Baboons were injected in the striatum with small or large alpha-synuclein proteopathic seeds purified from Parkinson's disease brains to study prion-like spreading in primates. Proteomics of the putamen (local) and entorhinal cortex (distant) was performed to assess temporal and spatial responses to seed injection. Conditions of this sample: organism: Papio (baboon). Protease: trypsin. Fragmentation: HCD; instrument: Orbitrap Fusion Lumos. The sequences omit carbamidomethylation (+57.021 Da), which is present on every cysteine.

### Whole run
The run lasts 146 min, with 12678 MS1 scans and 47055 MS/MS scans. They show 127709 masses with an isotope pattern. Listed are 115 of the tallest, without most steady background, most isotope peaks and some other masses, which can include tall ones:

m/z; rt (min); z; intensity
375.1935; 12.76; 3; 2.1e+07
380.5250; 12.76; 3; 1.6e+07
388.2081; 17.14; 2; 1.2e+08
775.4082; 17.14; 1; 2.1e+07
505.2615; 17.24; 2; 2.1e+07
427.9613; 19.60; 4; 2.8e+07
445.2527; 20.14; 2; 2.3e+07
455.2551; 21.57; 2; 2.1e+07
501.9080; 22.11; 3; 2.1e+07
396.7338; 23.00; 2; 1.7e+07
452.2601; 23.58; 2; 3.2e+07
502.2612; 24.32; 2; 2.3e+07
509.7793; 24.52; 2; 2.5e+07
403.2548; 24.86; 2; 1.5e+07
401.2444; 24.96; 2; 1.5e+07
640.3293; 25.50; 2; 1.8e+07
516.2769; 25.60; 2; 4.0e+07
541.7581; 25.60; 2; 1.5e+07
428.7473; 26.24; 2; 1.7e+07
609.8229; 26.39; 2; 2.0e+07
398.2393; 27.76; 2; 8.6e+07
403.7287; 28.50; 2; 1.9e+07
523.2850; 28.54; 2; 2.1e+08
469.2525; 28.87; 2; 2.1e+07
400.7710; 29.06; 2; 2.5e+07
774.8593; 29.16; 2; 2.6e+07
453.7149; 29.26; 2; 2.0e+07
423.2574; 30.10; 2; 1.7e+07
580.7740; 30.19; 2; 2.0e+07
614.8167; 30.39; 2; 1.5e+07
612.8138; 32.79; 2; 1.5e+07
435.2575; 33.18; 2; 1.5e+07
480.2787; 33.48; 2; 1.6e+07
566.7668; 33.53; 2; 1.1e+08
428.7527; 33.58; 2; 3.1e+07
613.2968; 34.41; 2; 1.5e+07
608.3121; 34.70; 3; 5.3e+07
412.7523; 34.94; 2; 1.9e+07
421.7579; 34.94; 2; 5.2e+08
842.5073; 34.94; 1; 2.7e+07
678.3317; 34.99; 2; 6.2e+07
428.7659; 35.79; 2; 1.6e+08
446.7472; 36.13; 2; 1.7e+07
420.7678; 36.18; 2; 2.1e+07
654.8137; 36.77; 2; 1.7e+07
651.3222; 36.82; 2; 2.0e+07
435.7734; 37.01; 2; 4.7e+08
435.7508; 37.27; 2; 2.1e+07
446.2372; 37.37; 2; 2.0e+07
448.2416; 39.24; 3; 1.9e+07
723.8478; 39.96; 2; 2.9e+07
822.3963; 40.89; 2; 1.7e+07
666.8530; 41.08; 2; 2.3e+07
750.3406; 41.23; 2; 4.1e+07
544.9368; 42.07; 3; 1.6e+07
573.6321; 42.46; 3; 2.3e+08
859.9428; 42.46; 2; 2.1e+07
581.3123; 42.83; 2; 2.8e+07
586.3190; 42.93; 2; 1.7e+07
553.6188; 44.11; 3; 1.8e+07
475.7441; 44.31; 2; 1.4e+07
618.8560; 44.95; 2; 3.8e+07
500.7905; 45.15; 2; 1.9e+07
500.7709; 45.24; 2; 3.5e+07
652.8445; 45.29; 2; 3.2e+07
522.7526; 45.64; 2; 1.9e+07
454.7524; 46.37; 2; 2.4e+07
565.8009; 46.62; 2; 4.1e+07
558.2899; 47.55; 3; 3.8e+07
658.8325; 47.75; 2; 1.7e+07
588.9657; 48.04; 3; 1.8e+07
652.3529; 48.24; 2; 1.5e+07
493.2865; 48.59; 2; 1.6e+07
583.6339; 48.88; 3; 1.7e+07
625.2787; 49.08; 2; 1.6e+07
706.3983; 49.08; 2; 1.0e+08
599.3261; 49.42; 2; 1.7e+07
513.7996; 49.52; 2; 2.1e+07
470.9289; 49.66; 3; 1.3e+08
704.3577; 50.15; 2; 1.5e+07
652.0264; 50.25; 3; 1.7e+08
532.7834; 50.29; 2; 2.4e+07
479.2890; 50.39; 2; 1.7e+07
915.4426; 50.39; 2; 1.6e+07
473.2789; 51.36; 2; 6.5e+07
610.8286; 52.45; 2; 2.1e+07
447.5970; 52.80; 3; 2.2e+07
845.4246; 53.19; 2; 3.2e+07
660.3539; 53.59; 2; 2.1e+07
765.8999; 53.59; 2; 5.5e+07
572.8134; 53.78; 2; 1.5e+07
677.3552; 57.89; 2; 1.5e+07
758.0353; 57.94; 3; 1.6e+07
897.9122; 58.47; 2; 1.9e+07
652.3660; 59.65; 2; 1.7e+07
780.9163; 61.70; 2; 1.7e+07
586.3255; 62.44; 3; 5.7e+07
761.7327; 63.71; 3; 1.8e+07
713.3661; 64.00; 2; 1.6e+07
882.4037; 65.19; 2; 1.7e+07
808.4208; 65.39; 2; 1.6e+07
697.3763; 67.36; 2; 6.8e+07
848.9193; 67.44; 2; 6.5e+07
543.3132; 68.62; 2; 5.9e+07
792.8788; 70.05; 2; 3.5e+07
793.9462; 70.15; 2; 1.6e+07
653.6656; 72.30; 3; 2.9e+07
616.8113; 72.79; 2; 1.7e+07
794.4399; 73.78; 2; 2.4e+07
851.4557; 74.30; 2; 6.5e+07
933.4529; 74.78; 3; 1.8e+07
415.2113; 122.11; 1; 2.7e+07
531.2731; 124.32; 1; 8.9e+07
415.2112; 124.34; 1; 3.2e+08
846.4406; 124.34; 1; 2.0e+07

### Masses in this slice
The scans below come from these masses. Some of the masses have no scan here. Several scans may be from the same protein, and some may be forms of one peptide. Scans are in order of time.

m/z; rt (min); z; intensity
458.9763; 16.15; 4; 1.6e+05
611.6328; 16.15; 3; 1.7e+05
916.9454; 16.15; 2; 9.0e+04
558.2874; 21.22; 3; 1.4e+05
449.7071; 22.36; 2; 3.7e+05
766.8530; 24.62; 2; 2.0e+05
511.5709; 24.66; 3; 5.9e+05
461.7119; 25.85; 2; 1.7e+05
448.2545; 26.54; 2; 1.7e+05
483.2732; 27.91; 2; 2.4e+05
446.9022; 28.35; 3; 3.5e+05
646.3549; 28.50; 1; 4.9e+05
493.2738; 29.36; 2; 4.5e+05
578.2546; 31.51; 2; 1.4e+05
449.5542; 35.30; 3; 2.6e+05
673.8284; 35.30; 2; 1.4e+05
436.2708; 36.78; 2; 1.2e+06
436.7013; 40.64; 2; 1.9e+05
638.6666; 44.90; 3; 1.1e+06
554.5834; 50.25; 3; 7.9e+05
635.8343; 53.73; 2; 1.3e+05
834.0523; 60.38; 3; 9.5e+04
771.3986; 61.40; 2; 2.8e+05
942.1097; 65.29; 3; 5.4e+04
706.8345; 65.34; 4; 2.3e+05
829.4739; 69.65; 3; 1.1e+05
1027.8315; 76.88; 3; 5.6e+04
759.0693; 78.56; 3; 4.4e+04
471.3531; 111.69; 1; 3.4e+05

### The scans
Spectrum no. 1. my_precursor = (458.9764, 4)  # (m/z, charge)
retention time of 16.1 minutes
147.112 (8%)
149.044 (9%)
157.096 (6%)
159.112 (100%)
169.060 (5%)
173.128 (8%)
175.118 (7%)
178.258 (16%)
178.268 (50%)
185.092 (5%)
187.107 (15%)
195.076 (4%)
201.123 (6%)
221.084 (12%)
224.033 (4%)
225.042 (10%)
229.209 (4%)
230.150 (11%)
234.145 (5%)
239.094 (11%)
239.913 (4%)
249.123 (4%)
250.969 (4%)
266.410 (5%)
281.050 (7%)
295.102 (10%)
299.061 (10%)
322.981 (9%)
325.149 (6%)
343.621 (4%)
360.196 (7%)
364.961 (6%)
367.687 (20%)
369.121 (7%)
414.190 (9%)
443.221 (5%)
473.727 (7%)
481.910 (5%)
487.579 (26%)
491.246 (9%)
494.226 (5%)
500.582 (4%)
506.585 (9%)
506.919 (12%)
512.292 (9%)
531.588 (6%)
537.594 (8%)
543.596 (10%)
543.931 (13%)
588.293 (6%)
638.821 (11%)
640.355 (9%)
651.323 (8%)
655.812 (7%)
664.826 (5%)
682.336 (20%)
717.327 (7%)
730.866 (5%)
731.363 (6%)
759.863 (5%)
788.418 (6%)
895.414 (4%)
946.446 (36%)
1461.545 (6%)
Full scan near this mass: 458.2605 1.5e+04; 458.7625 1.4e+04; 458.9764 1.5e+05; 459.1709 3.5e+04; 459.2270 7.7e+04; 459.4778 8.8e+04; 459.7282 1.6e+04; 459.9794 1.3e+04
Fragment matches: 147.112: y1 +K; 234.145: y2 +S; 491.246: y4 +EQ; 367.687: y6^2 +DK; 946.446: y8 +PD; 473.727: y8^2; 588.293: y10^2 +TK; 638.821: y11^2 +T; 682.336: y12^2 +S; 730.866: y13^2 +P; 487.579: y13^3; 506.585: y14^3 +G; 187.107: b2 +SV; 159.112: a2; 157.096: internal PS-28; 185.092: internal PS; 230.150: internal TK; 506.919: y14^3 M+1; 731.363: y13^2 M+1
Peptide call: SVEGPSTTKPDDKEQSK
How sure: near certain, 99%
From: Microtubule associated protein 6 (MAP6, A0A8I5NZJ8, Papio anubis)

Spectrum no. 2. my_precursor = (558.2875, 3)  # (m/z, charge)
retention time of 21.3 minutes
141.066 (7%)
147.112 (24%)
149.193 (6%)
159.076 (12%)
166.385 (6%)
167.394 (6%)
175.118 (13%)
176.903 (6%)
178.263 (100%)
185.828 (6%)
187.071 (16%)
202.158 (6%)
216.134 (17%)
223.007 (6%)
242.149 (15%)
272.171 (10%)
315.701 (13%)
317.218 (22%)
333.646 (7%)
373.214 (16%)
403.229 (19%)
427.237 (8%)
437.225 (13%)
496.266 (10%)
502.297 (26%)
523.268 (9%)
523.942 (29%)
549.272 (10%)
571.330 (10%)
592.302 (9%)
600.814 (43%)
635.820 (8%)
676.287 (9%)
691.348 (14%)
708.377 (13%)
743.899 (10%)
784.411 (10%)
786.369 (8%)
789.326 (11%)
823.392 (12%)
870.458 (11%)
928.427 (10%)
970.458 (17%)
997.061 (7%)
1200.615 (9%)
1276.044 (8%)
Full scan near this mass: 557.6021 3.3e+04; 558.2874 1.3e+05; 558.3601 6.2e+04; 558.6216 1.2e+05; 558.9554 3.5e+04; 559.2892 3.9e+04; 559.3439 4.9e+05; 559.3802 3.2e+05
Fragment matches: 175.118: y1 +R; 403.229: y3 +ID; 502.297: y4 +V; 315.701: y5^2 +K; 373.214: y6^2 +N[Deamidated]; 1200.615: y11; 600.814: y11^2; 708.377: y13^2 +SK; 743.899: y14^2 +A; 496.266: y14^3; 187.071: b2 +GE; 928.427: b10; 635.820: b13^2 +N[Deamidated]KV; 592.302: y11-17^2; 159.076: a2
Peptide call: GEASKPTAADN[Deamidated]KVIDR
How sure: near certain, 99%
From: Microtubule associated protein 6 (MAP6, A0A8I5NZJ8, Papio anubis)

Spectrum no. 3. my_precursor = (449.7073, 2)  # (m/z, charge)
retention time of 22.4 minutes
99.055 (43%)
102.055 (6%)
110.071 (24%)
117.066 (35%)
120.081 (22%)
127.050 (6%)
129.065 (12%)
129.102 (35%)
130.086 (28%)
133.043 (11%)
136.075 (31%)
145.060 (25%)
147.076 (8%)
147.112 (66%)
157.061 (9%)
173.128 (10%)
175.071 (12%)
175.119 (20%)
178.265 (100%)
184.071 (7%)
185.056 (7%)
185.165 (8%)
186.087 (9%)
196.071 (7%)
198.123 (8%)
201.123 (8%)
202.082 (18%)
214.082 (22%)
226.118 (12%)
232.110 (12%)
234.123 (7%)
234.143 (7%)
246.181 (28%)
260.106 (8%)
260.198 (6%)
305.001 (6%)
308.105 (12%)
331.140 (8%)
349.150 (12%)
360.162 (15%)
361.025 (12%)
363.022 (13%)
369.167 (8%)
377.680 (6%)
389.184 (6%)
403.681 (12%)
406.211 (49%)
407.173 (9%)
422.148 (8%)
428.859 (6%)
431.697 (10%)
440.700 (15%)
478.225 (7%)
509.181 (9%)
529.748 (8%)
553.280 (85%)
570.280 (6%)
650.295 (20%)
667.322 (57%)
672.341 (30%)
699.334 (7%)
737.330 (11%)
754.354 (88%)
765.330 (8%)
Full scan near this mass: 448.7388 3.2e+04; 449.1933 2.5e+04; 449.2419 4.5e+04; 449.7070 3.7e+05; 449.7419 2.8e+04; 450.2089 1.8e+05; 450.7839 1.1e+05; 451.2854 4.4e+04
Fragment matches: 147.112: y1 +K; 246.181: y2 +V; 406.211: y3 +C; 553.280: y4 +F; 667.322: y5 +N; 754.354: y6 +S; 377.680: y6^2; 145.060: b2 +GS; 129.102: y1-18; 130.086: y1-17; 389.184: y3-17; 650.295: y5-17; 737.330: y6-17; 369.167: y6-17^2; 127.050: b2-18; 214.082: b3-18; 117.066: a2; 440.700: p-18^2; 147.076: internal SS-28; 157.061: internal SS-18; 175.071: internal SS; 184.071: internal SN-18; 202.082: internal SN; 232.110: internal CV-28; 260.106: internal CV; 308.105: internal FC; 331.140: internal SNF-18; 349.150: internal SNF; 407.173: internal FCV; 422.148: internal NFC; 509.181: internal SNFC; 120.081: F immonium; 133.043: C(cam) immonium
Peptide call: GSSNFCVK
How sure: near certain, 99%
From: Adenosylhomocysteinase like 1 (AHCYL1, A0A2I3M6A6, Papio anubis)

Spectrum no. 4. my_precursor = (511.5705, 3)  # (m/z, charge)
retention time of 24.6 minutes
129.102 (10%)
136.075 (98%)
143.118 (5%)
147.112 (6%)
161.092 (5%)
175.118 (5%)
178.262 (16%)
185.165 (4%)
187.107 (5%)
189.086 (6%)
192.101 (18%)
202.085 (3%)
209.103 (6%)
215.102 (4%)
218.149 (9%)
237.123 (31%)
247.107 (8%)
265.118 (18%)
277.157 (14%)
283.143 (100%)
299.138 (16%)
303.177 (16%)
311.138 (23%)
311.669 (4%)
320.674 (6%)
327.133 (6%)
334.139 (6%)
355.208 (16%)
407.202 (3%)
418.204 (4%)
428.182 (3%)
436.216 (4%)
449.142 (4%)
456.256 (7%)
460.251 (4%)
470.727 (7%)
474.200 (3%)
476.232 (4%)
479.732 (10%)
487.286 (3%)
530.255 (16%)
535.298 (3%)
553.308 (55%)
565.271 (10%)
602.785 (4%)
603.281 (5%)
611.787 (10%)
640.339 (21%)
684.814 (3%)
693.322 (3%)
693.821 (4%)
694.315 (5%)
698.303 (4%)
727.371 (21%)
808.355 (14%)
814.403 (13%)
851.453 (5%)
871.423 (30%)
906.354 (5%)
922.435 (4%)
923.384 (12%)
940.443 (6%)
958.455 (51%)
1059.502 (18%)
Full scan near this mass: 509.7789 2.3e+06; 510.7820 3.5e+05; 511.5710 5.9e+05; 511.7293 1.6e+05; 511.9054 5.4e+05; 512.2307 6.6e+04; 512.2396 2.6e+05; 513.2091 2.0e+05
Fragment matches: 147.112: y1 +K; 218.149: y2 +A; 355.208: y3 +H; 456.256: y4 +T; 553.308: y5 +P; 277.157: y5^2; 640.339: y6 +S; 320.674: y6^2; 727.371: y7 +S; 814.403: y8 +S; 871.423: y9 +G; 436.216: y9^2; 958.455: y10 +S; 479.732: y10^2; 1059.502: y11 +T; 530.255: y11^2; 611.787: y12^2 +Y; 693.322: y13^2 +Y; 311.138: b2 +FY; 474.200: b3 +Y; 129.102: y1-18; 535.298: y5-18; 311.669: y6-18^2; 940.443: y10-18; 470.727: y10-18^2; 602.785: y12-18^2; 283.143: a2; 161.092: internal TS-28; 189.086: internal TS; 209.103: internal HA; 237.123: internal YT-28; 247.107: internal YT-18; 265.118: internal YT; 299.138: internal YY-28; 327.133: internal YY; 407.202: internal PTHA; 428.182: internal YYT; 136.075: Y immonium; 603.281: y12-18^2 M+1; 693.821: y13^2 M+1
Peptide call: FYYTSGSSSPTHAK
How sure: near certain, 99%
From: Claudin (CLDN11, A0A8I5NFZ2, Papio anubis)
Probable second peptide in the scan: VDNEFDQR, 2+, precursor 511.73. Ions: 175.118: y1; 215.102: b2; 303.177: y2; 418.204: y3; 565.271: y4; 694.315: y5; 808.355: y6; 923.384: y7

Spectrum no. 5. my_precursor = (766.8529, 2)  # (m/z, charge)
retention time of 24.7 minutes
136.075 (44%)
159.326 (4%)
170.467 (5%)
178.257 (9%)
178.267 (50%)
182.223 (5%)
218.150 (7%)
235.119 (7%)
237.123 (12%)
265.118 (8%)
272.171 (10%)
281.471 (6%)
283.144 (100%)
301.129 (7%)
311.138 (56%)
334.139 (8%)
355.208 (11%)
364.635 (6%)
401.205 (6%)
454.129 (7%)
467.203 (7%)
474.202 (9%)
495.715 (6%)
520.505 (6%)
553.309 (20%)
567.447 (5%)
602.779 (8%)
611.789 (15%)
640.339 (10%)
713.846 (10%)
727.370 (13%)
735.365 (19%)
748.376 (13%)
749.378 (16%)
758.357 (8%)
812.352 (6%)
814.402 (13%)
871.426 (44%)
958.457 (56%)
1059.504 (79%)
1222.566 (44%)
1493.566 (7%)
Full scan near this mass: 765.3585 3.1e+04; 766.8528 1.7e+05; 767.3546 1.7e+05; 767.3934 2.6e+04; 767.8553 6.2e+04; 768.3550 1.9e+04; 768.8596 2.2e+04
The same neutral mass as scan 4, in a different charge state and at about the same time. The peaks in common include scan 4's y5, y6, y7, y8, y9, y10, y11 and y12^2.
Fragment matches: 218.150: y2 +AK; 355.208: y3 +H; 553.309: y5 +PT; 640.339: y6 +S; 727.370: y7 +S; 814.402: y8 +S; 871.426: y9 +G; 958.457: y10 +S; 1059.504: y11 +T; 1222.566: y12 +Y; 611.789: y12^2; 311.138: b2 +FY; 474.202: b3 +Y; 602.779: y12-18^2; 283.144: a2; 237.123: internal YT-28; 265.118: internal YT; 136.075: Y immonium
Peptide call: FYYTSGSSSPTHAK
How sure: near certain, 99%
From: Claudin (CLDN11, A0A8I5NFZ2, Papio anubis)

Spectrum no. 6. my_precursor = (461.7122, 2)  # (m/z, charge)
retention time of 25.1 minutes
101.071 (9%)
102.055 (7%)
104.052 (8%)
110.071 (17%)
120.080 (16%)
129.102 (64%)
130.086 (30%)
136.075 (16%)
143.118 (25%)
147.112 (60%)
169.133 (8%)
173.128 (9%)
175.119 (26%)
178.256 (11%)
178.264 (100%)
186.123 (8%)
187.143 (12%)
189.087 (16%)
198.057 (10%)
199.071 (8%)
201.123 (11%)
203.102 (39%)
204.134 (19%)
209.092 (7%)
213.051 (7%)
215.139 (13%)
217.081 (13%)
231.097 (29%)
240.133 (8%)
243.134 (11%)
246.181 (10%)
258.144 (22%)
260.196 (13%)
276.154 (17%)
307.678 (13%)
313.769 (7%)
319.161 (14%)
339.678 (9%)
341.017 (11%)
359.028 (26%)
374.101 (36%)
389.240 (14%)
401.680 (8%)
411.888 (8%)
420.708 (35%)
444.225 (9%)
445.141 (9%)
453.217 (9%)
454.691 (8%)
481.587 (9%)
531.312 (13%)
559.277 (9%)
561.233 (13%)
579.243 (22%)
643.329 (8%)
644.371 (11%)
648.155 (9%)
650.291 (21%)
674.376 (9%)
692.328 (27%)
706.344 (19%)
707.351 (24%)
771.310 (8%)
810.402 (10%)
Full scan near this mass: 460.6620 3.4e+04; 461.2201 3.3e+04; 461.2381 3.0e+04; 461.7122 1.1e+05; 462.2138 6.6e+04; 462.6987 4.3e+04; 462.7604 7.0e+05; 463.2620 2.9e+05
Fragment matches: 147.112: y1 +K; 204.134: y2 +G; 319.161: y3 +D; 579.243: y5 +EM; 692.328: y6 +I; 231.097: b2 +TE; 129.102: y1-18; 130.086: y1-17; 186.123: y2-18; 561.233: y5-18; 203.102: a2; 102.055: E immonium; 104.052: M immonium
Peptide call: TEIEMDGK
How sure: near certain, 99%
From: Sodium/calcium exchanger 1 (SLC8A1, A0A2I3N329, Papio anubis)

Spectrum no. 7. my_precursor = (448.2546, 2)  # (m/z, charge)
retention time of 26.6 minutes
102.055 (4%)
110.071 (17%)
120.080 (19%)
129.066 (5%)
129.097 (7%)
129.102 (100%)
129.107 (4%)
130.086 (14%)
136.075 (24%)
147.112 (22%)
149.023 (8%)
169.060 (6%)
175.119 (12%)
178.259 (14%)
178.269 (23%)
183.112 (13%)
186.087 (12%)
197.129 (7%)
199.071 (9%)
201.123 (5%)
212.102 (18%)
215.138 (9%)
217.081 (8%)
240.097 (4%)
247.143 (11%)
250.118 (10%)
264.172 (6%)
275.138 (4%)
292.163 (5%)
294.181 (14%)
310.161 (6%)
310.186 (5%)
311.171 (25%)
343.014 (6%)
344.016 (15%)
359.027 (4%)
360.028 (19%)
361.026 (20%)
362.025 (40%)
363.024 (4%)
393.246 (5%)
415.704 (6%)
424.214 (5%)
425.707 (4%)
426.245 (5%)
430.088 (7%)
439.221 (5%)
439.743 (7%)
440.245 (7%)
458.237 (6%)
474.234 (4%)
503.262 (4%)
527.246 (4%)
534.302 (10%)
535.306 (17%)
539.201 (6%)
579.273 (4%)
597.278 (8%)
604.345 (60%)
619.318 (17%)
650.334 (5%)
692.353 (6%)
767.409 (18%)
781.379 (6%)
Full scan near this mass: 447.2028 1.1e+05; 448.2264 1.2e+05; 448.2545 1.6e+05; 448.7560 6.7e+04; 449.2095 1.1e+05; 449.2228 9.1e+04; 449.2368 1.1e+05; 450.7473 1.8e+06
Fragment matches: 147.112: y1 +K; 294.181: y2 +F; 393.246: y3 +V; 604.345: y5 +PN; 767.409: y6 +Y; 292.163: b2 +KY; 503.262: b4 +PN; 129.102: y1-18; 130.086: y1-17; 275.138: b2-17; 264.172: a2; 439.743: p-17^2; 311.171: internal PNV; 458.237: internal PNVF; 474.234: internal YPNV; 120.080: F immonium; 136.075: Y immonium; 440.245: p-17^2 M+1
Peptide call: KYPNVFK
How sure: near certain, 98%
From: Adenosylhomocysteinase like 1 (AHCYL1, A0A2I3M6A6, Papio anubis)

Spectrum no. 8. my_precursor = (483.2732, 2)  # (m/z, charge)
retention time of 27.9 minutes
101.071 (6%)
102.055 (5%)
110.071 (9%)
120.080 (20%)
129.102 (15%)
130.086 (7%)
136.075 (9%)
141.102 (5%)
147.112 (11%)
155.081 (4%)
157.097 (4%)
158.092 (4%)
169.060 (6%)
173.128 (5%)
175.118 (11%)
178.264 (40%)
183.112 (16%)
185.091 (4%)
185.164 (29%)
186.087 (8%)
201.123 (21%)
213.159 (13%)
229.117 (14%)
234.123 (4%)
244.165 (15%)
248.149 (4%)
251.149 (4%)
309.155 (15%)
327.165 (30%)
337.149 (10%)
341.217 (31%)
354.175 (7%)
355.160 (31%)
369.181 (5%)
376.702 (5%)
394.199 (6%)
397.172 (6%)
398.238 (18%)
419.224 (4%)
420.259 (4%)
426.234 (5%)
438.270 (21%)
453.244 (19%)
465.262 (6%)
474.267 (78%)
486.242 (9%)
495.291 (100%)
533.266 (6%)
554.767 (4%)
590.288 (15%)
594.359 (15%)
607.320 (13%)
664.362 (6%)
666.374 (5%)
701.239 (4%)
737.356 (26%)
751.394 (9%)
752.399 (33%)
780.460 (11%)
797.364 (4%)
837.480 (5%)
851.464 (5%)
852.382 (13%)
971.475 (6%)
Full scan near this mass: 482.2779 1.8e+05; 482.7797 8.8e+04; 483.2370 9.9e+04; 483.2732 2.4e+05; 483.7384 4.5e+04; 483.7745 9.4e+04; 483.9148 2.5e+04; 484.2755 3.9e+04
Fragment matches: 147.112: y1 +K; 244.165: y2 +P; 341.217: y3 +P; 398.238: y4 +G; 495.291: y5 +P; 248.149: y5^2; 594.359: y6 +V; 780.460: y8 +SV; 837.480: y9 +G; 186.087: b2 +QG; 129.102: y1-18; 130.086: y1-17; 169.060: b2-17; 354.175: b4-18; 355.160: b4-17; 453.244: b5-18; 607.320: b7-18; 101.071: a1; 158.092: a2; 474.267: p-18^2; 155.081: internal PG
Peptide call: QGSVVPGPPK
How sure: near certain, 99%
From: Microtubule associated protein 6 (MAP6, A0A8I5NZJ8, Papio anubis)
Probable second peptide in the scan: LDFGNSQGK, 2+, precursor 483.24. Ions: 229.117: b2; 419.224: y4; 533.266: y5; 590.288: y6; 737.356: y7; 852.382: y8

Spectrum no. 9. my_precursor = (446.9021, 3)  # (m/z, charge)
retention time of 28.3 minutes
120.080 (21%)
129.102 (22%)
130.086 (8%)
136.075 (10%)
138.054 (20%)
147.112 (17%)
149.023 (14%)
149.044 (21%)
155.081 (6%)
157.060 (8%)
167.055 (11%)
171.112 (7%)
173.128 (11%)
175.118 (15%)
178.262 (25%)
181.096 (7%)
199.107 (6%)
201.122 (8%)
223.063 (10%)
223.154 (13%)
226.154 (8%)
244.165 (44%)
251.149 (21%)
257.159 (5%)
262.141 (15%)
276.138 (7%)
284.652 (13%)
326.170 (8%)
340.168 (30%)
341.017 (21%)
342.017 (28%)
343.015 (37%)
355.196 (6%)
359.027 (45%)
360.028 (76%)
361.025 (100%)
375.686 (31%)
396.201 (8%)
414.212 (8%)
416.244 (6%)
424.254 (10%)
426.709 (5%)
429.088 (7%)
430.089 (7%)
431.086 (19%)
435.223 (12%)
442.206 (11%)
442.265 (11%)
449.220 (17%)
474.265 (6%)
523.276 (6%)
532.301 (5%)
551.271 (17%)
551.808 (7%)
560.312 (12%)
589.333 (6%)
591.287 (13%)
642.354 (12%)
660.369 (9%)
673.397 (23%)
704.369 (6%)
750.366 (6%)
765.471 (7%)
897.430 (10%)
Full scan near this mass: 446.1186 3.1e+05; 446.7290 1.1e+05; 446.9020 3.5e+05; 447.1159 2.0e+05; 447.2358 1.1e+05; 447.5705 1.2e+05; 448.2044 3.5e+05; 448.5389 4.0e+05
Fragment matches: 147.112: y1 +K; 244.165: y2 +P; 442.265: y4 +PT; 589.333: y5 +F; 660.369: y6 +A; 251.149: b2 +HL; 414.212: b3 +Y; 551.271: b4 +H; 276.138: b4^2; 340.168: b5^2 +Q; 750.366: b6 +A; 375.686: b6^2; 897.430: b7 +F; 449.220: b7^2; 129.102: y1-18; 130.086: y1-17; 226.154: y2-18; 424.254: y4-18; 642.354: y6-18; 396.201: b3-18; 223.154: a2; 523.276: a4; 120.080: F immonium; 136.075: Y immonium
Peptide call: HLYHQAFPTPK
How sure: near certain, 99%
From: Atlastin-1 (ATL1, A0A2I3LHZ9, Papio anubis)

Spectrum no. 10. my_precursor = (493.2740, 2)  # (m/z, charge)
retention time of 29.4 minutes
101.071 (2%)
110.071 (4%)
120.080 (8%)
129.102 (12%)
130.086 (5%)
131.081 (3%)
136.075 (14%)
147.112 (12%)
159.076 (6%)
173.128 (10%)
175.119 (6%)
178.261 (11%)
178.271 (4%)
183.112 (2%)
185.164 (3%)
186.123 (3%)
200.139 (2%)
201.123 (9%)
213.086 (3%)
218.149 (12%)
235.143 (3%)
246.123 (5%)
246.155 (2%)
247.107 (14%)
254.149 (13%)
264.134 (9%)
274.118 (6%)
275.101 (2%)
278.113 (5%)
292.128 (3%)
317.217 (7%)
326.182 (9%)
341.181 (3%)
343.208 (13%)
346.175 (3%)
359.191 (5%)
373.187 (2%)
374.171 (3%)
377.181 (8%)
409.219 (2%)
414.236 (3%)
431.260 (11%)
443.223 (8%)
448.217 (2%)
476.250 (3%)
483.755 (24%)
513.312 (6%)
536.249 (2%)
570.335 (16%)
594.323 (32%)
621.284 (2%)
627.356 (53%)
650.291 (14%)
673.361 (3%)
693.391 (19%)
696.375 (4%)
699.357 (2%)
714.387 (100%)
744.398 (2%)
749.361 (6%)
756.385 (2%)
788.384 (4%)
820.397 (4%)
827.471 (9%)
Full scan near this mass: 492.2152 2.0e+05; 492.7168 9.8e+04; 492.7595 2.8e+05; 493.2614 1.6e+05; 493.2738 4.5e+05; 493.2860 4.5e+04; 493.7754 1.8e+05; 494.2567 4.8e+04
Fragment matches: 175.119: y1 +R; 246.155: y2 +A; 343.208: y3 +P; 513.312: y5 +GL; 570.335: y6 +G; 627.356: y7 +G; 714.387: y8 +S; 827.471: y9 +I; 414.236: y9^2; 159.076: b2 +AS; 359.191: b4 +IS; 326.182: y3-17; 696.375: y8-18; 254.149: b3-18; 341.181: b4-18; 131.081: a2; 173.128: internal SI-28; 183.112: internal SI-18; 201.123: internal SI
Peptide call: ASISGGGLPAR
How sure: near certain, 99%
From: Carbonic anhydrase (CA4, A0A096P503, Papio anubis)

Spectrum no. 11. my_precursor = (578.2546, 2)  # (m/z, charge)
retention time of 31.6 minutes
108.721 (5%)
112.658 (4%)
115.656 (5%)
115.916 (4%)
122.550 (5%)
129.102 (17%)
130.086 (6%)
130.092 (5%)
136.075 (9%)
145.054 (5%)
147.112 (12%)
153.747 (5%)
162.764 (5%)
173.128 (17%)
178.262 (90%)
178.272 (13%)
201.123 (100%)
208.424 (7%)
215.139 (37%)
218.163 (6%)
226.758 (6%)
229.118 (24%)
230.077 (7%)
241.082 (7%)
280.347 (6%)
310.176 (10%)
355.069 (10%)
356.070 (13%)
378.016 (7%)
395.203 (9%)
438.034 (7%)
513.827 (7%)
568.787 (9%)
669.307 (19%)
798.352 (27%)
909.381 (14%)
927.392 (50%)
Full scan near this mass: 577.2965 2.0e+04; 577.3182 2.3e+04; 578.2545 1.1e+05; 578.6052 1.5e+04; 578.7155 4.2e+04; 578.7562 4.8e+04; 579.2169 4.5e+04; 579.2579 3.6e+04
Fragment matches: 147.112: y1 +K; 310.176: y2 +Y; 669.307: y5 +TEE; 798.352: y6 +E; 927.392: y7 +E; 229.118: b2 +DL; 129.102: y1-18; 130.086: y1-17; 909.381: y7-18; 201.123: a2; 136.075: Y immonium
Peptide call: DLEETEEYK
How sure: near certain, 99%
From: Tubulin-specific chaperone A (TBCA, A0A096MMV5, Papio anubis)

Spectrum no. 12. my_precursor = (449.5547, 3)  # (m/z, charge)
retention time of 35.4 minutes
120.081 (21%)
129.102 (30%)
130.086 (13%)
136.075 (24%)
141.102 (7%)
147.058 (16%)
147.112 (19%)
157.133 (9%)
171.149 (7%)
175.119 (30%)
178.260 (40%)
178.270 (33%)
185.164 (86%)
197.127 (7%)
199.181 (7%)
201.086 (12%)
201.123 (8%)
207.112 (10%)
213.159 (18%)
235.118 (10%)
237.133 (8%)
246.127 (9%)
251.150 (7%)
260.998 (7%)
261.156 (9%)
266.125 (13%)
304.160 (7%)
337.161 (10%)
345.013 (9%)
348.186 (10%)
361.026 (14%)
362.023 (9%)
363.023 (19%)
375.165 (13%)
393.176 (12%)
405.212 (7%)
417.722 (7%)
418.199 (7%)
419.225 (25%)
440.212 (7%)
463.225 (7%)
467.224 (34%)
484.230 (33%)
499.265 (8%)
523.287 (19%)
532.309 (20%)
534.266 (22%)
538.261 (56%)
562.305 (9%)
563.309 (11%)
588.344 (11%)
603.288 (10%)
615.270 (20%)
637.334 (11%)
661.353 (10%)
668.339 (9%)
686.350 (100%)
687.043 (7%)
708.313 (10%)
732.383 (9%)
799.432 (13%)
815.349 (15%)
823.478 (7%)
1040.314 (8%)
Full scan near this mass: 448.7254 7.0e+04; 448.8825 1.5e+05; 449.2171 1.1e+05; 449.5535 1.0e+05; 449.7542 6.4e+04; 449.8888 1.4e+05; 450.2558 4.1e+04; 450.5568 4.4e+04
Fragment matches: 147.112: y1 +K; 261.156: y2 +N; 348.186: y3 +S; 419.225: y4 +A; 532.309: y5 +L; 661.353: y6 +E; 732.383: y7 +A; 266.125: b2 +HQ; 337.161: b3 +A; 484.230: b4 +F; 615.270: b5 +M; 815.349: b7 +AE; 129.102: y1-18; 130.086: y1-17; 120.081: F immonium
Peptide call: HQAFMAELASNK
How sure: near certain, 99%
From: Spectrin beta chain (SPTBN1, A0A096NAR9, Papio anubis)

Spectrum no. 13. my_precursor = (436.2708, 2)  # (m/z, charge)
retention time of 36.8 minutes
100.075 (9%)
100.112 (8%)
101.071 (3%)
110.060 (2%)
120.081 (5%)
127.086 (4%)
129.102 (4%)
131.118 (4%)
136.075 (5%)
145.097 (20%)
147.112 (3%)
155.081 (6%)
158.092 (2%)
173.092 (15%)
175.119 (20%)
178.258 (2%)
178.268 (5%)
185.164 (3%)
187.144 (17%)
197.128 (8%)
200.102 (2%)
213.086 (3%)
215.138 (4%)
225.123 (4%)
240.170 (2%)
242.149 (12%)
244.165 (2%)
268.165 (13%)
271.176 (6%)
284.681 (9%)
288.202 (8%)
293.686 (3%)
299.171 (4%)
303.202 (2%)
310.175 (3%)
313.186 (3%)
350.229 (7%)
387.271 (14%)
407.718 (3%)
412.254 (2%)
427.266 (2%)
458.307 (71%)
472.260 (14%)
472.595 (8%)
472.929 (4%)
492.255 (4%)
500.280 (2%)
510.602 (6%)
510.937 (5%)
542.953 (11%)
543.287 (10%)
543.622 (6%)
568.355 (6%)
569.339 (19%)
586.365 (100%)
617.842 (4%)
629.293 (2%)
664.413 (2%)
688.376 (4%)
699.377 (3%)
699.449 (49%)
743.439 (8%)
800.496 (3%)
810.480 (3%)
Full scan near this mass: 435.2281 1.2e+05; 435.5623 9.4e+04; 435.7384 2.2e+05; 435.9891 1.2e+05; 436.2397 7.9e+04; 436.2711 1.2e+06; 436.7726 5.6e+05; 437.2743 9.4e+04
Fragment matches: 175.119: y1 +R; 288.202: y2 +L; 387.271: y3 +V; 458.307: y4 +A; 586.365: y5 +Q; 293.686: y5^2; 699.449: y6 +I; 350.229: y6^2; 800.496: y7 +T; 173.092: b2 +AT; 158.092: y1-17; 271.176: y2-17; 569.339: y5-17; 155.081: b2-18; 268.165: b3-18; 145.097: a2; 427.266: p-18^2; 187.144: internal TI-28; 197.128: internal TI-18; 200.102: internal QA; 215.138: internal TI; 242.149: internal IQ; 299.171: internal QAV; 313.186: internal IQA; 412.254: internal IQAV; 101.071: Q immonium
Peptide call: ATIQAVLR
How sure: near certain, 99%
From: AP-2 complex subunit alpha (AP2A1, A0A2I3LTA7, Papio anubis)

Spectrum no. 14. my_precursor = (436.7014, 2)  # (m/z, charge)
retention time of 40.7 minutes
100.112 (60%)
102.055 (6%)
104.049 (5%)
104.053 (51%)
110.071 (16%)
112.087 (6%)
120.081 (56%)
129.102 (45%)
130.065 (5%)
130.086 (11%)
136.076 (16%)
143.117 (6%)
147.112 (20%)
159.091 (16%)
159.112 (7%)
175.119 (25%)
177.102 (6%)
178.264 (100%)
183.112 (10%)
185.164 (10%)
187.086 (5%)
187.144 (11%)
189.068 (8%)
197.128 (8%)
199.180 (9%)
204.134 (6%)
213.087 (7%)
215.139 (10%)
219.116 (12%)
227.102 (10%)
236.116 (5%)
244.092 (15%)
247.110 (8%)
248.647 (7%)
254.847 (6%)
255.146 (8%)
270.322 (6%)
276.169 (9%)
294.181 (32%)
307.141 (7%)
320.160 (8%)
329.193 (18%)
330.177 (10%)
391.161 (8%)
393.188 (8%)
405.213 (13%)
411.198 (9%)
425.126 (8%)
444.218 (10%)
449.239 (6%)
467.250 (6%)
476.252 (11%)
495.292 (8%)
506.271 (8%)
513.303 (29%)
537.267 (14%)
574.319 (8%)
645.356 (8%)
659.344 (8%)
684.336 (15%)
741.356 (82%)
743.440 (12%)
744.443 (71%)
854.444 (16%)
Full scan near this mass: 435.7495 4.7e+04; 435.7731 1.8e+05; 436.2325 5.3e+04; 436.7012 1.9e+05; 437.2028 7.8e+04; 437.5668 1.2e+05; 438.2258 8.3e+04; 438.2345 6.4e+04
Fragment matches: 147.112: y1 +K; 294.181: y2 +F; 537.267: y4 +NE; 684.336: y5 +F; 741.356: y6 +G; 189.068: b2 +MG; 129.102: y1-18; 130.086: y1-17; 276.169: y2-18; 405.213: y3-18; 391.161: internal FNE; 102.055: E immonium; 104.053: M immonium; 120.081: F immonium
Peptide call: MGFNEFK
How sure: near certain, 99%
From: Sorcin (SRI, A0A2I3NBF6, Papio anubis)

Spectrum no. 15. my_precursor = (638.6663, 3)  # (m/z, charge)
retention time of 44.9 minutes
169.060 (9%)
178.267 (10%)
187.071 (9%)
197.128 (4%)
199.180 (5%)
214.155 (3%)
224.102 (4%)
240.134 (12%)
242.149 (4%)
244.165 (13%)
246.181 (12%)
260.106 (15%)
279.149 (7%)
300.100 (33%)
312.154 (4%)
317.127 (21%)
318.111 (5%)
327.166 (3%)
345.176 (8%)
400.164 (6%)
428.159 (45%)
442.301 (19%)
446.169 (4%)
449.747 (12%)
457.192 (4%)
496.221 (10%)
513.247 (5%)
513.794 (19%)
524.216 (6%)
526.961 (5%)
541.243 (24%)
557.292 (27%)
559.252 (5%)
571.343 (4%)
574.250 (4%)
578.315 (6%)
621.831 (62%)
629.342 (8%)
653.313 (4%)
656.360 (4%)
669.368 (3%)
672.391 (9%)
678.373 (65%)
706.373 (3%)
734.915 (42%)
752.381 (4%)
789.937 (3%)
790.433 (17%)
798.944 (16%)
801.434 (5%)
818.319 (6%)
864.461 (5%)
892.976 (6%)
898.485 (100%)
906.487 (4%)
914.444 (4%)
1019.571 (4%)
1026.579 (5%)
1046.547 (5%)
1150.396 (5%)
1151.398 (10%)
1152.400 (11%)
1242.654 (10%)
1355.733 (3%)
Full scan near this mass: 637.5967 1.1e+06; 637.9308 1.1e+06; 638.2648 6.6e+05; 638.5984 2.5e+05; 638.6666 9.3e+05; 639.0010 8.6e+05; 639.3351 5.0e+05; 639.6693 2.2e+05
Fragment matches: 246.181: y2 +VK; 442.301: y4 +PV; 571.343: y5 +E; 672.391: y6 +T; 801.434: y7 +E; 898.485: y8 +P; 449.747: y8^2; 1026.579: y9 +K; 513.794: y9^2; 578.315: y10^2 +E; 1242.654: y11 +S; 621.831: y11^2; 1355.733: y12 +I; 678.373: y12^2; 734.915: y13^2 +L; 798.944: y14^2 +Q; 864.461: y15^2 +M; 892.976: y16^2 +G; 187.071: b2 +EG; 318.111: b3 +M; 446.169: b4 +Q; 559.252: b5 +L; 669.368: y12-18^2; 789.937: y14-18^2; 790.433: y14-17^2; 169.060: b2-18; 300.100: b3-18; 428.159: b4-18; 541.243: b5-18; 197.128: internal PV; 214.155: internal QL-28; 242.149: internal QL; 260.106: internal MQ; 317.127: internal GMQ; 327.166: internal SEK-18; 345.176: internal SEK; 457.192: internal PETE; 653.313: internal PETEPV
Peptide call: EGMQLISEKPETEPVVK
How sure: near certain, 99%
From: Spectrin beta chain (SPTBN1, A0A096NAR9, Papio anubis)

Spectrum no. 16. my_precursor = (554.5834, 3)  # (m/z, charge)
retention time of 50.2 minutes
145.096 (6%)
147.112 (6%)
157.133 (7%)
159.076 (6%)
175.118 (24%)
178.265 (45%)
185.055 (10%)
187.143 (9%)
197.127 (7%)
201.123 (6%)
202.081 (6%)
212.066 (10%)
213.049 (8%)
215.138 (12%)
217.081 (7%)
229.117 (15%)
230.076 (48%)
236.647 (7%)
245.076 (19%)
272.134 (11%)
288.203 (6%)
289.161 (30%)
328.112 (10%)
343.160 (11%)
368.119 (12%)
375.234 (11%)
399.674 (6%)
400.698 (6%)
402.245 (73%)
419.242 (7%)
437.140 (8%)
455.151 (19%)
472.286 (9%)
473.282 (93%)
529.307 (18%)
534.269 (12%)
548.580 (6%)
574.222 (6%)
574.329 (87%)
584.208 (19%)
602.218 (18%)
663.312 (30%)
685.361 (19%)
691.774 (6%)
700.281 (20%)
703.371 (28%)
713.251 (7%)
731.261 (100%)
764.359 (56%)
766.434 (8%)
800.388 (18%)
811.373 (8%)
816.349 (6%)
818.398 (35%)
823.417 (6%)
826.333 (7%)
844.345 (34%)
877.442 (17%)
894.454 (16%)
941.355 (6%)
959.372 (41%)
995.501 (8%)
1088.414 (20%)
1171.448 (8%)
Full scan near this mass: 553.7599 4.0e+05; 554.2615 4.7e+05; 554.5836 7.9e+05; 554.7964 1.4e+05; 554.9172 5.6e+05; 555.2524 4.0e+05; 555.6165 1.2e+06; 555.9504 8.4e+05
Fragment matches: 175.118: y1 +R; 289.161: y2 +N; 402.245: y3 +L; 473.282: y4 +A; 574.329: y5 +T; 703.371: y6 +E; 818.398: y7 +D; 368.119: b3 +DDH; 455.151: b4 +S; 602.218: b5 +F; 731.261: b6 +E; 844.345: b7 +L; 959.372: b8 +D; 1088.414: b9 +E; 272.134: y2-17; 685.361: y6-18; 800.388: y7-18; 400.698: y7-18^2; 213.049: b2-18; 437.140: b4-18; 584.208: b5-18; 713.251: b6-18; 826.333: b7-18; 941.355: b8-18; 1171.448: b10-18; 574.222: a5; 816.349: a7; 548.580: p-18^3; 201.123: internal LD-28; 217.081: internal DE-28; 229.117: internal LD; 245.076: internal DE
Peptide call: DDHSFELDETALNR
How sure: near certain, 99%
From: Atlastin-1 (ATL1, A0A2I3LHZ9, Papio anubis)
Probable second peptide in the scan: DNLTEDIMR, 2+, precursor 553.76. Ions: 230.076: b2; 343.160: b3; 419.242: y3; 534.269: y4; 663.312: y5; 764.359: y6; 877.442: y7

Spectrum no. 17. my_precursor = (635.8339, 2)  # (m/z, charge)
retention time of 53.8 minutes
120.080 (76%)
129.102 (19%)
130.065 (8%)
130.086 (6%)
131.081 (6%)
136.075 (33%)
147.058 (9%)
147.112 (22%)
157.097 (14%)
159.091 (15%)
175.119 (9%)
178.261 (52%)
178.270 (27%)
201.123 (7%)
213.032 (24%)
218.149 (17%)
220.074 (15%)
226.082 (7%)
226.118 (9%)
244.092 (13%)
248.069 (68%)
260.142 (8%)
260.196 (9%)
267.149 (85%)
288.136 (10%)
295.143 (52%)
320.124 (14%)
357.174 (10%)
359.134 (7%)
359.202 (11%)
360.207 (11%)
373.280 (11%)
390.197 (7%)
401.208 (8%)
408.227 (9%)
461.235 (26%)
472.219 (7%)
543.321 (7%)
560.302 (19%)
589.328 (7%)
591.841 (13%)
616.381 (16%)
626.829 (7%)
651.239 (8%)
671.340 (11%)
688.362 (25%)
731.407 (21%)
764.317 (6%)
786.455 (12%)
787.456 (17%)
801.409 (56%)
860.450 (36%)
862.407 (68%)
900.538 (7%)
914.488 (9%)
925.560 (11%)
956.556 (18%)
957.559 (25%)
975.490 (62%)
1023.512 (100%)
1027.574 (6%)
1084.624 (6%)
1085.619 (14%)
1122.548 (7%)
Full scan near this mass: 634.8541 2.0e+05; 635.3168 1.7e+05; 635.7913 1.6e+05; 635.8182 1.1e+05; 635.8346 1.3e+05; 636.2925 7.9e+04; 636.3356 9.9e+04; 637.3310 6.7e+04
Fragment matches: 175.119: y1 +R; 589.328: y5; 801.409: y7 +PD; 401.208: y7^2; 914.488: y8 +I; 1027.574: y9 +I; 244.092: b2 +QD; 357.174: b3 +I; 226.082: b2-18; 626.829: p-18^2
Peptide call: QDIIPDVEVSR
How sure: very likely, 90%
From: MAP kinase-activating death domain protein (MADD, A0A2I3M899, Papio anubis)
Probable second peptide in the scan: SCYEDGWLIK, 2+, precursor 635.79. Ions: 147.112: y1; 248.069: b2; 260.196: y2; 373.280: y3; 616.381: y5; 731.407: y6; 860.450: y7; 1023.512: y8

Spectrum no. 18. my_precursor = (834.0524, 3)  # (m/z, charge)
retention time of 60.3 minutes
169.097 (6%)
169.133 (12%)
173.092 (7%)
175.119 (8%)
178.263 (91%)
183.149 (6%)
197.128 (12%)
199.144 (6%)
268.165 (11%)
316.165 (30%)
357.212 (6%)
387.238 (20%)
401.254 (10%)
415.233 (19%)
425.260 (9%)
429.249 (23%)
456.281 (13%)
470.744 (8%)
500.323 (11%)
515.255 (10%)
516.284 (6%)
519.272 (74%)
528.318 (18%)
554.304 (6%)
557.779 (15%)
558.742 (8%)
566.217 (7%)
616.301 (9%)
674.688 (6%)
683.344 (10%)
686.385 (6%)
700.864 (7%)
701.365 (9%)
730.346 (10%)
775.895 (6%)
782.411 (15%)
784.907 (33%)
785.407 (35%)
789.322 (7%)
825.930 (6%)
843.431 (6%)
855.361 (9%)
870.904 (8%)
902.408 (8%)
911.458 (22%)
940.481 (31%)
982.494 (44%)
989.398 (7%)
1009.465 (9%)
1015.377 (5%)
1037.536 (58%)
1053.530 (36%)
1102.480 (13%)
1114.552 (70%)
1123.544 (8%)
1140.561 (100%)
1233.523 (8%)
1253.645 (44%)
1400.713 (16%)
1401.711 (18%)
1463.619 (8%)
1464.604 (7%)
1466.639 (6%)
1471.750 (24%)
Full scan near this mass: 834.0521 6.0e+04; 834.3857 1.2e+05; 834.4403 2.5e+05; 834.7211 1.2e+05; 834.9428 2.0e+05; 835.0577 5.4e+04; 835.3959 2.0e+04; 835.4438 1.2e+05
Fragment matches: 175.119: y1 +R; 515.255: y4 +PEN; 616.301: y5 +T; 730.346: y6 +N; 843.431: y7 +L; 940.481: y8 +P; 470.744: y8^2; 1037.536: y9 +P; 519.272: y9^2; 989.398: b8; 1102.480: b9 +L; 1233.523: b10 +M; 1463.619: b12 +TE; 173.092: a2; 789.322: internal PEDHYF
Peptide call: AEPEDHYFLMTEPPLNTPENR
How sure: near certain, 99%
From: Actin related protein 3B (A0A2I3M7K2, Papio anubis)
Probable second peptide in the scan: VPAFLSAAEVEEHLR, 2+, precursor 834.44. Ions: 197.128: b2; 268.165: b3; 415.233: b4; 425.260: y3; 528.318: b5; 554.304: y4; 683.344: y5; 686.385: b7; 782.411: y6; 911.458: y7; 982.494: y8; 1053.530: y9; 1140.561: y10; 1253.645: y11; 1400.713: y12; 1471.750: y13

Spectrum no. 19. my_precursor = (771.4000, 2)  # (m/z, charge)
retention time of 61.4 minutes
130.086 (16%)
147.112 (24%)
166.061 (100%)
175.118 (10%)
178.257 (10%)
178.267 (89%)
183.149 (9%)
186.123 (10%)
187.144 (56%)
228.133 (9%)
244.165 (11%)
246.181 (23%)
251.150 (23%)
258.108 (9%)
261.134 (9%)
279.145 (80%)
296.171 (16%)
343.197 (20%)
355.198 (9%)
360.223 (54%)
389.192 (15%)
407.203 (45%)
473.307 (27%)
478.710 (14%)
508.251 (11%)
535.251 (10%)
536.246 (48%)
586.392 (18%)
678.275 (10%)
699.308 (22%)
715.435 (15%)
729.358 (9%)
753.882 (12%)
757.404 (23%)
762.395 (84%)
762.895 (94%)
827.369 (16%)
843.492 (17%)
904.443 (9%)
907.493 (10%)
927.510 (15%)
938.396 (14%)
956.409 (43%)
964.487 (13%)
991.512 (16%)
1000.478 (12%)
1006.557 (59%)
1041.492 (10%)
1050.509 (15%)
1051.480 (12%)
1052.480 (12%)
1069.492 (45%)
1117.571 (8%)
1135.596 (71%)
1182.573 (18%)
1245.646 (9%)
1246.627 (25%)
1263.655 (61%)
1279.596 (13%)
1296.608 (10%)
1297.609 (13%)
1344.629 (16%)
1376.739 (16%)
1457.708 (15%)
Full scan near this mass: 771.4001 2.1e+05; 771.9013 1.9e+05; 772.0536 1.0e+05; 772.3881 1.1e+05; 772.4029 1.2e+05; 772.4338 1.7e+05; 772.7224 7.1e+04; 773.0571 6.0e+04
Fragment matches: 147.112: y1 +K; 246.181: y2 +V; 360.223: y3 +N; 473.307: y4 +L; 586.392: y5 +L; 715.435: y6 +E; 843.492: y7 +Q; 1006.557: y8 +Y; 1135.596: y9 +E; 1263.655: y10 +Q; 1376.739: y11 +L; 166.061: b1 +[Formyl]-H; 279.145: b2 +L; 407.203: b3 +Q; 536.246: b4 +E; 699.308: b5 +Y; 827.369: b6 +Q; 956.409: b7 +E; 478.710: b7^2; 1069.492: b8 +L; 535.251: b8^2; 1182.573: b9 +L; 1296.608: b10 +N; 130.086: y1-17; 343.197: y3-17; 1245.646: y10-18; 1246.627: y10-17; 261.134: b2-18; 389.192: b3-18; 938.396: b7-18; 1051.480: b8-18; 1279.596: b10-17; 251.150: a2; 508.251: a4; 1041.492: a8; 762.395: p-18^2; 228.133: internal LN; 258.108: internal QE; 762.895: p-18^2 M+1; 1052.480: b8-18 M+1; 1297.609: b10 M+1
Peptide call: [Formyl]-HLQEYQELLNVK
How sure: very likely, 85%
From: Glial fibrillary acidic protein (GFAP, A0A2I3MPF3, Papio anubis)

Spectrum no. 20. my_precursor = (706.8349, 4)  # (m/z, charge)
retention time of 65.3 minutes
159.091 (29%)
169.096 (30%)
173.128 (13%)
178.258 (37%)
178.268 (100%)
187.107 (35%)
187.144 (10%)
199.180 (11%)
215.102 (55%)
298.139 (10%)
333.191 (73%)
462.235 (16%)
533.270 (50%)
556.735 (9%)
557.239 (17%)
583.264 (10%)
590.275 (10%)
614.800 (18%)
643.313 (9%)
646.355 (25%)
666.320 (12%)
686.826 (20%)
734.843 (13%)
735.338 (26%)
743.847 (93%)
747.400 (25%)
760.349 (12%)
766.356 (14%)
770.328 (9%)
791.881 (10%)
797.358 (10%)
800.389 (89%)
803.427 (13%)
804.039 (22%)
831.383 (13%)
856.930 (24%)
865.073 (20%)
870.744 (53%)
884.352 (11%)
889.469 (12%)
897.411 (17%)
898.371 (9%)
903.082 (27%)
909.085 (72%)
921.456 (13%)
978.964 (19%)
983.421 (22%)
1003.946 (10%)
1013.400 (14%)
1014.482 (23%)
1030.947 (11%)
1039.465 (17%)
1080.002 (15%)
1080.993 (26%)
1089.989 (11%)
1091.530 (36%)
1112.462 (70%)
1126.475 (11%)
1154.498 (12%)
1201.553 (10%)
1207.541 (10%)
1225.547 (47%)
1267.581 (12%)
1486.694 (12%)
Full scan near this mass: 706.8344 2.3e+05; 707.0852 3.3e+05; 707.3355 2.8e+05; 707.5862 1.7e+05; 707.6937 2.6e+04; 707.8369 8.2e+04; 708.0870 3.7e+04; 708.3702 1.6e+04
Fragment matches: 333.191: y2 +WK; 462.235: y3 +E; 533.270: y4 +A; 646.355: y5 +I; 747.400: y6 +T; 889.469: y8 +AA; 1091.530: y10 +SD; 614.800: y11^2 +H; 643.313: y12^2 +G; 686.826: y13^2 +S; 1486.694: y14 +N; 743.847: y14^2; 800.389: y15^2 +I; 856.930: y16^2 +L; 921.456: y17^2 +E; 978.964: y18^2 +D; 1014.482: y19^2 +A; 1080.002: y20^2 +M; 804.039: y22^3 +NH; 870.744: y24^3 +TV; 909.085: y25^3 +D; 215.102: b2 +VD; 666.320: b6; 797.358: b7 +M; 983.421: b9 +AD; 1112.462: b10 +E; 556.735: b10^2; 1225.547: b11 +L; 1003.946: b19^2; 1039.465: b20^2 +A; 1089.989: b21^2 +T; 831.383: b24^3 +IAE; 734.843: y14-18^2; 735.338: y14-17^2; 791.881: y15-17^2; 298.139: b3-18; 1207.541: b11-18; 1030.947: b20-17^2; 187.107: a2; 159.091: W immonium
Peptide call: VDTVNHMADELINSGHSDAATIAEWK
How sure: near certain, 99%
From: Spectrin beta chain (SPTBN1, A0A096NAR9, Papio anubis)

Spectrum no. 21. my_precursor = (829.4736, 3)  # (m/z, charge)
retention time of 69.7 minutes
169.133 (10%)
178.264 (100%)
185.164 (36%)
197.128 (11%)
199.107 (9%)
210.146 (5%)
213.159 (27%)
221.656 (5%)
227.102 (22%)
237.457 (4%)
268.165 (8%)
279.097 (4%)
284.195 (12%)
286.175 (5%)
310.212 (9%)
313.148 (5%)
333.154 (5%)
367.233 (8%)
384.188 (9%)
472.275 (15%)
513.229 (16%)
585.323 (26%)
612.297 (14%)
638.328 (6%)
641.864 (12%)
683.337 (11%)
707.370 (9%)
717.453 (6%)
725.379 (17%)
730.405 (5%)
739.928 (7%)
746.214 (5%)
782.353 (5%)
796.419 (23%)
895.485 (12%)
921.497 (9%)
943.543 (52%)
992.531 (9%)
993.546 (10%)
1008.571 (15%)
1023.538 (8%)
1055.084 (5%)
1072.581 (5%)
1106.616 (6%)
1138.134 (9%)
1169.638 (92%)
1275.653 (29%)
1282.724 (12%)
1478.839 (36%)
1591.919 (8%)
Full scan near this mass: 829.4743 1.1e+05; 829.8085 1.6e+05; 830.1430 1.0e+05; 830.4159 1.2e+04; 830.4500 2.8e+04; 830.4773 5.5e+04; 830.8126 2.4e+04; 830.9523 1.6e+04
Fragment matches: 717.453: y6; 943.543: y8 +PE; 472.275: y8^2; 1072.581: y9 +E; 1169.638: y10 +P; 585.323: y10^2; 1282.724: y11 +L; 641.864: y11^2; 1478.839: y13 +PV; 739.928: y13^2; 1591.919: y14 +L; 213.159: b2 +VI; 284.195: b3 +A; 796.419: b8; 895.485: b9 +V; 1008.571: b10 +L; 185.164: a2; 169.133: internal PV-28; 197.128: internal PV; 199.107: internal PT; 227.102: internal PE; 310.212: internal VLP; 313.148: internal PTN; 384.188: internal APTN; 513.229: internal PTNAE; 612.297: internal PTNAEV
Peptide call: VIAPTNAEVLPVLPEPESLELKK
How sure: very likely, 90%
From: MAP kinase-activating death domain protein (MADD, A0A2I3M899, Papio anubis)

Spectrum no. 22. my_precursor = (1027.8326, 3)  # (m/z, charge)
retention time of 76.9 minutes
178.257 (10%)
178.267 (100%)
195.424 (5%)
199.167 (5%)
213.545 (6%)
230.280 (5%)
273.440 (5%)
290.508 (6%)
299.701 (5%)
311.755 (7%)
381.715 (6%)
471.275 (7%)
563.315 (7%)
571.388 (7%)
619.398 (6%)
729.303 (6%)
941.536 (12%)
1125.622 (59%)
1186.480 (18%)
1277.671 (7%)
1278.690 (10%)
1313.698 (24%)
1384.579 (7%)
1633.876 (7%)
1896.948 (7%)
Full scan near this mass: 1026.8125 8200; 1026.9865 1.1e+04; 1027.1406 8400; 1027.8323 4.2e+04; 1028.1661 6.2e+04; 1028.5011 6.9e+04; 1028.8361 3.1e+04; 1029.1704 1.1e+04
Fragment matches: 571.388: y5; 941.536: y9; 471.275: y9^2; 1125.622: y11 +PS; 563.315: y11^2; 1313.698: y13 +ST; 729.303: b7; 1186.480: b12; 1384.579: b14 +PT
Peptide call: DPSSNDIN[Deamidated]GGVEPTPSTVSTPSPSADLLGLR
How sure: toss-up, 60%
From: AP-2 complex subunit alpha (AP2A1, A0A2I3LTA7, Papio anubis), if the peptide is right

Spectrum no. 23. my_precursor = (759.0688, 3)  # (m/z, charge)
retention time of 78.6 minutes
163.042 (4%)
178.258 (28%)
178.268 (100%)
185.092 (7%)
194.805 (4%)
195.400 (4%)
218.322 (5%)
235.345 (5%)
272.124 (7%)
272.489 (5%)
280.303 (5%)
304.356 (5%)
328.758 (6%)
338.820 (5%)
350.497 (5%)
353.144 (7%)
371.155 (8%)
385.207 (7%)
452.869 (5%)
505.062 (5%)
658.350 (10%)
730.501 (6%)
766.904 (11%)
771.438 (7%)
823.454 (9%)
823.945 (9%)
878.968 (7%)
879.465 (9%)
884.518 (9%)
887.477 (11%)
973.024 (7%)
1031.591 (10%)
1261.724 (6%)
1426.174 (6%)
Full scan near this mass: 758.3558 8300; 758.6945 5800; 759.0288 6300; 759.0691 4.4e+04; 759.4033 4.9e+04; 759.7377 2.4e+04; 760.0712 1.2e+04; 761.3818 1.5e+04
Fragment matches: 658.350: y6; 771.438: y7 +I; 884.518: y8 +L; 1031.591: y9 +F; 766.904: y13^2; 823.454: y14^2 +I; 887.477: y15^2 +Q; 878.968: y15-17^2; 371.155: b4-18; 879.465: y15-17^2 M+1
Peptide call: ETTGIQIWSEVFLINKPDGK
How sure: very likely, 90%
From: Atlastin-1 (ATL1, A0A2I3LHZ9, Papio anubis)

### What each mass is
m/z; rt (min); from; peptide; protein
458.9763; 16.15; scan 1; SVEGPSTTKPDDKEQSK; MAP6
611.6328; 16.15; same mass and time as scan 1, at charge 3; SVEGPSTTKPDDKEQSK; MAP6
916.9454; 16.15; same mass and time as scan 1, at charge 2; SVEGPSTTKPDDKEQSK; MAP6
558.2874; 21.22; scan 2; GEASKPTAADN[Deamidated]KVIDR; MAP6
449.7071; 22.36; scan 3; GSSNFCVK; AHCYL1
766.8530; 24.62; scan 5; FYYTSGSSSPTHAK; CLDN11
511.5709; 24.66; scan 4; FYYTSGSSSPTHAK; CLDN11
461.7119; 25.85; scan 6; TEIEMDGK; SLC8A1
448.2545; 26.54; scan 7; KYPNVFK; AHCYL1
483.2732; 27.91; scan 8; QGSVVPGPPK; MAP6
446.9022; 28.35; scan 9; HLYHQAFPTPK; ATL1
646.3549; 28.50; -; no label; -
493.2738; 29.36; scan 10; ASISGGGLPAR; CA4
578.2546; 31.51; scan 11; DLEETEEYK; TBCA
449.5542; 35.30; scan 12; HQAFMAELASNK; SPTBN1
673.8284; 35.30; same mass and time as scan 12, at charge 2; HQAFMAELASNK; SPTBN1
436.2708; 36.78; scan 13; ATIQAVLR; AP2A1
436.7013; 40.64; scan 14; MGFNEFK; SRI
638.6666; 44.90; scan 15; EGMQLISEKPETEPVVK; SPTBN1
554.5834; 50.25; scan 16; DDHSFELDETALNR; ATL1
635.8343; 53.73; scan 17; QDIIPDVEVSR; MADD
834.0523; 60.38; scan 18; AEPEDHYFLMTEPPLNTPENR; Actin related protein 3B (A0A2I3M7K2)
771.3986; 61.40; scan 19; [Formyl]-HLQEYQELLNVK; GFAP
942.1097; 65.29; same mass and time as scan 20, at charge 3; VDTVNHMADELINSGHSDAATIAEWK; SPTBN1
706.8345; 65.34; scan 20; VDTVNHMADELINSGHSDAATIAEWK; SPTBN1
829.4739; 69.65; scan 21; VIAPTNAEVLPVLPEPESLELKK; MADD
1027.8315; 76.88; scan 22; DPSSNDIN[Deamidated]GGVEPTPSTVSTPSPSADLLGLR (uncertain); AP2A1, if the peptide is right
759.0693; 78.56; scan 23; ETTGIQIWSEVFLINKPDGK; ATL1
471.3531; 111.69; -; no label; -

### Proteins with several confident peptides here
- Scans 1, 2 and 8: 3 peptides of Microtubule associated protein 6 (MAP6, A0A8I5NZJ8, Papio anubis). These scans cover residues 343-358, 413-429 and 486-495 of its 792 residues.
- Scans 3 and 7: 2 peptides of Adenosylhomocysteinase like 1 (AHCYL1, A0A2I3M6A6, Papio anubis). These scans cover residues 101-108 and 240-246 of its 530 residues.
- Scans 9, 16 and 23: 3 peptides of Atlastin-1 (ATL1, A0A2I3LHZ9, Papio anubis). These scans cover residues 42-55, 119-138 and 536-546 of its 558 residues.
- Scans 12, 15 and 20: 3 peptides of Spectrin beta chain (SPTBN1, A0A096NAR9, Papio anubis). These scans cover residues 1316-1327, 1336-1352 and 1755-1780 of its 2364 residues.
- Scans 17 and 21: 2 peptides of MAP kinase-activating death domain protein (MADD, A0A2I3M899, Papio anubis). These scans cover residues 404-426 and 975-985 of its 1588 residues.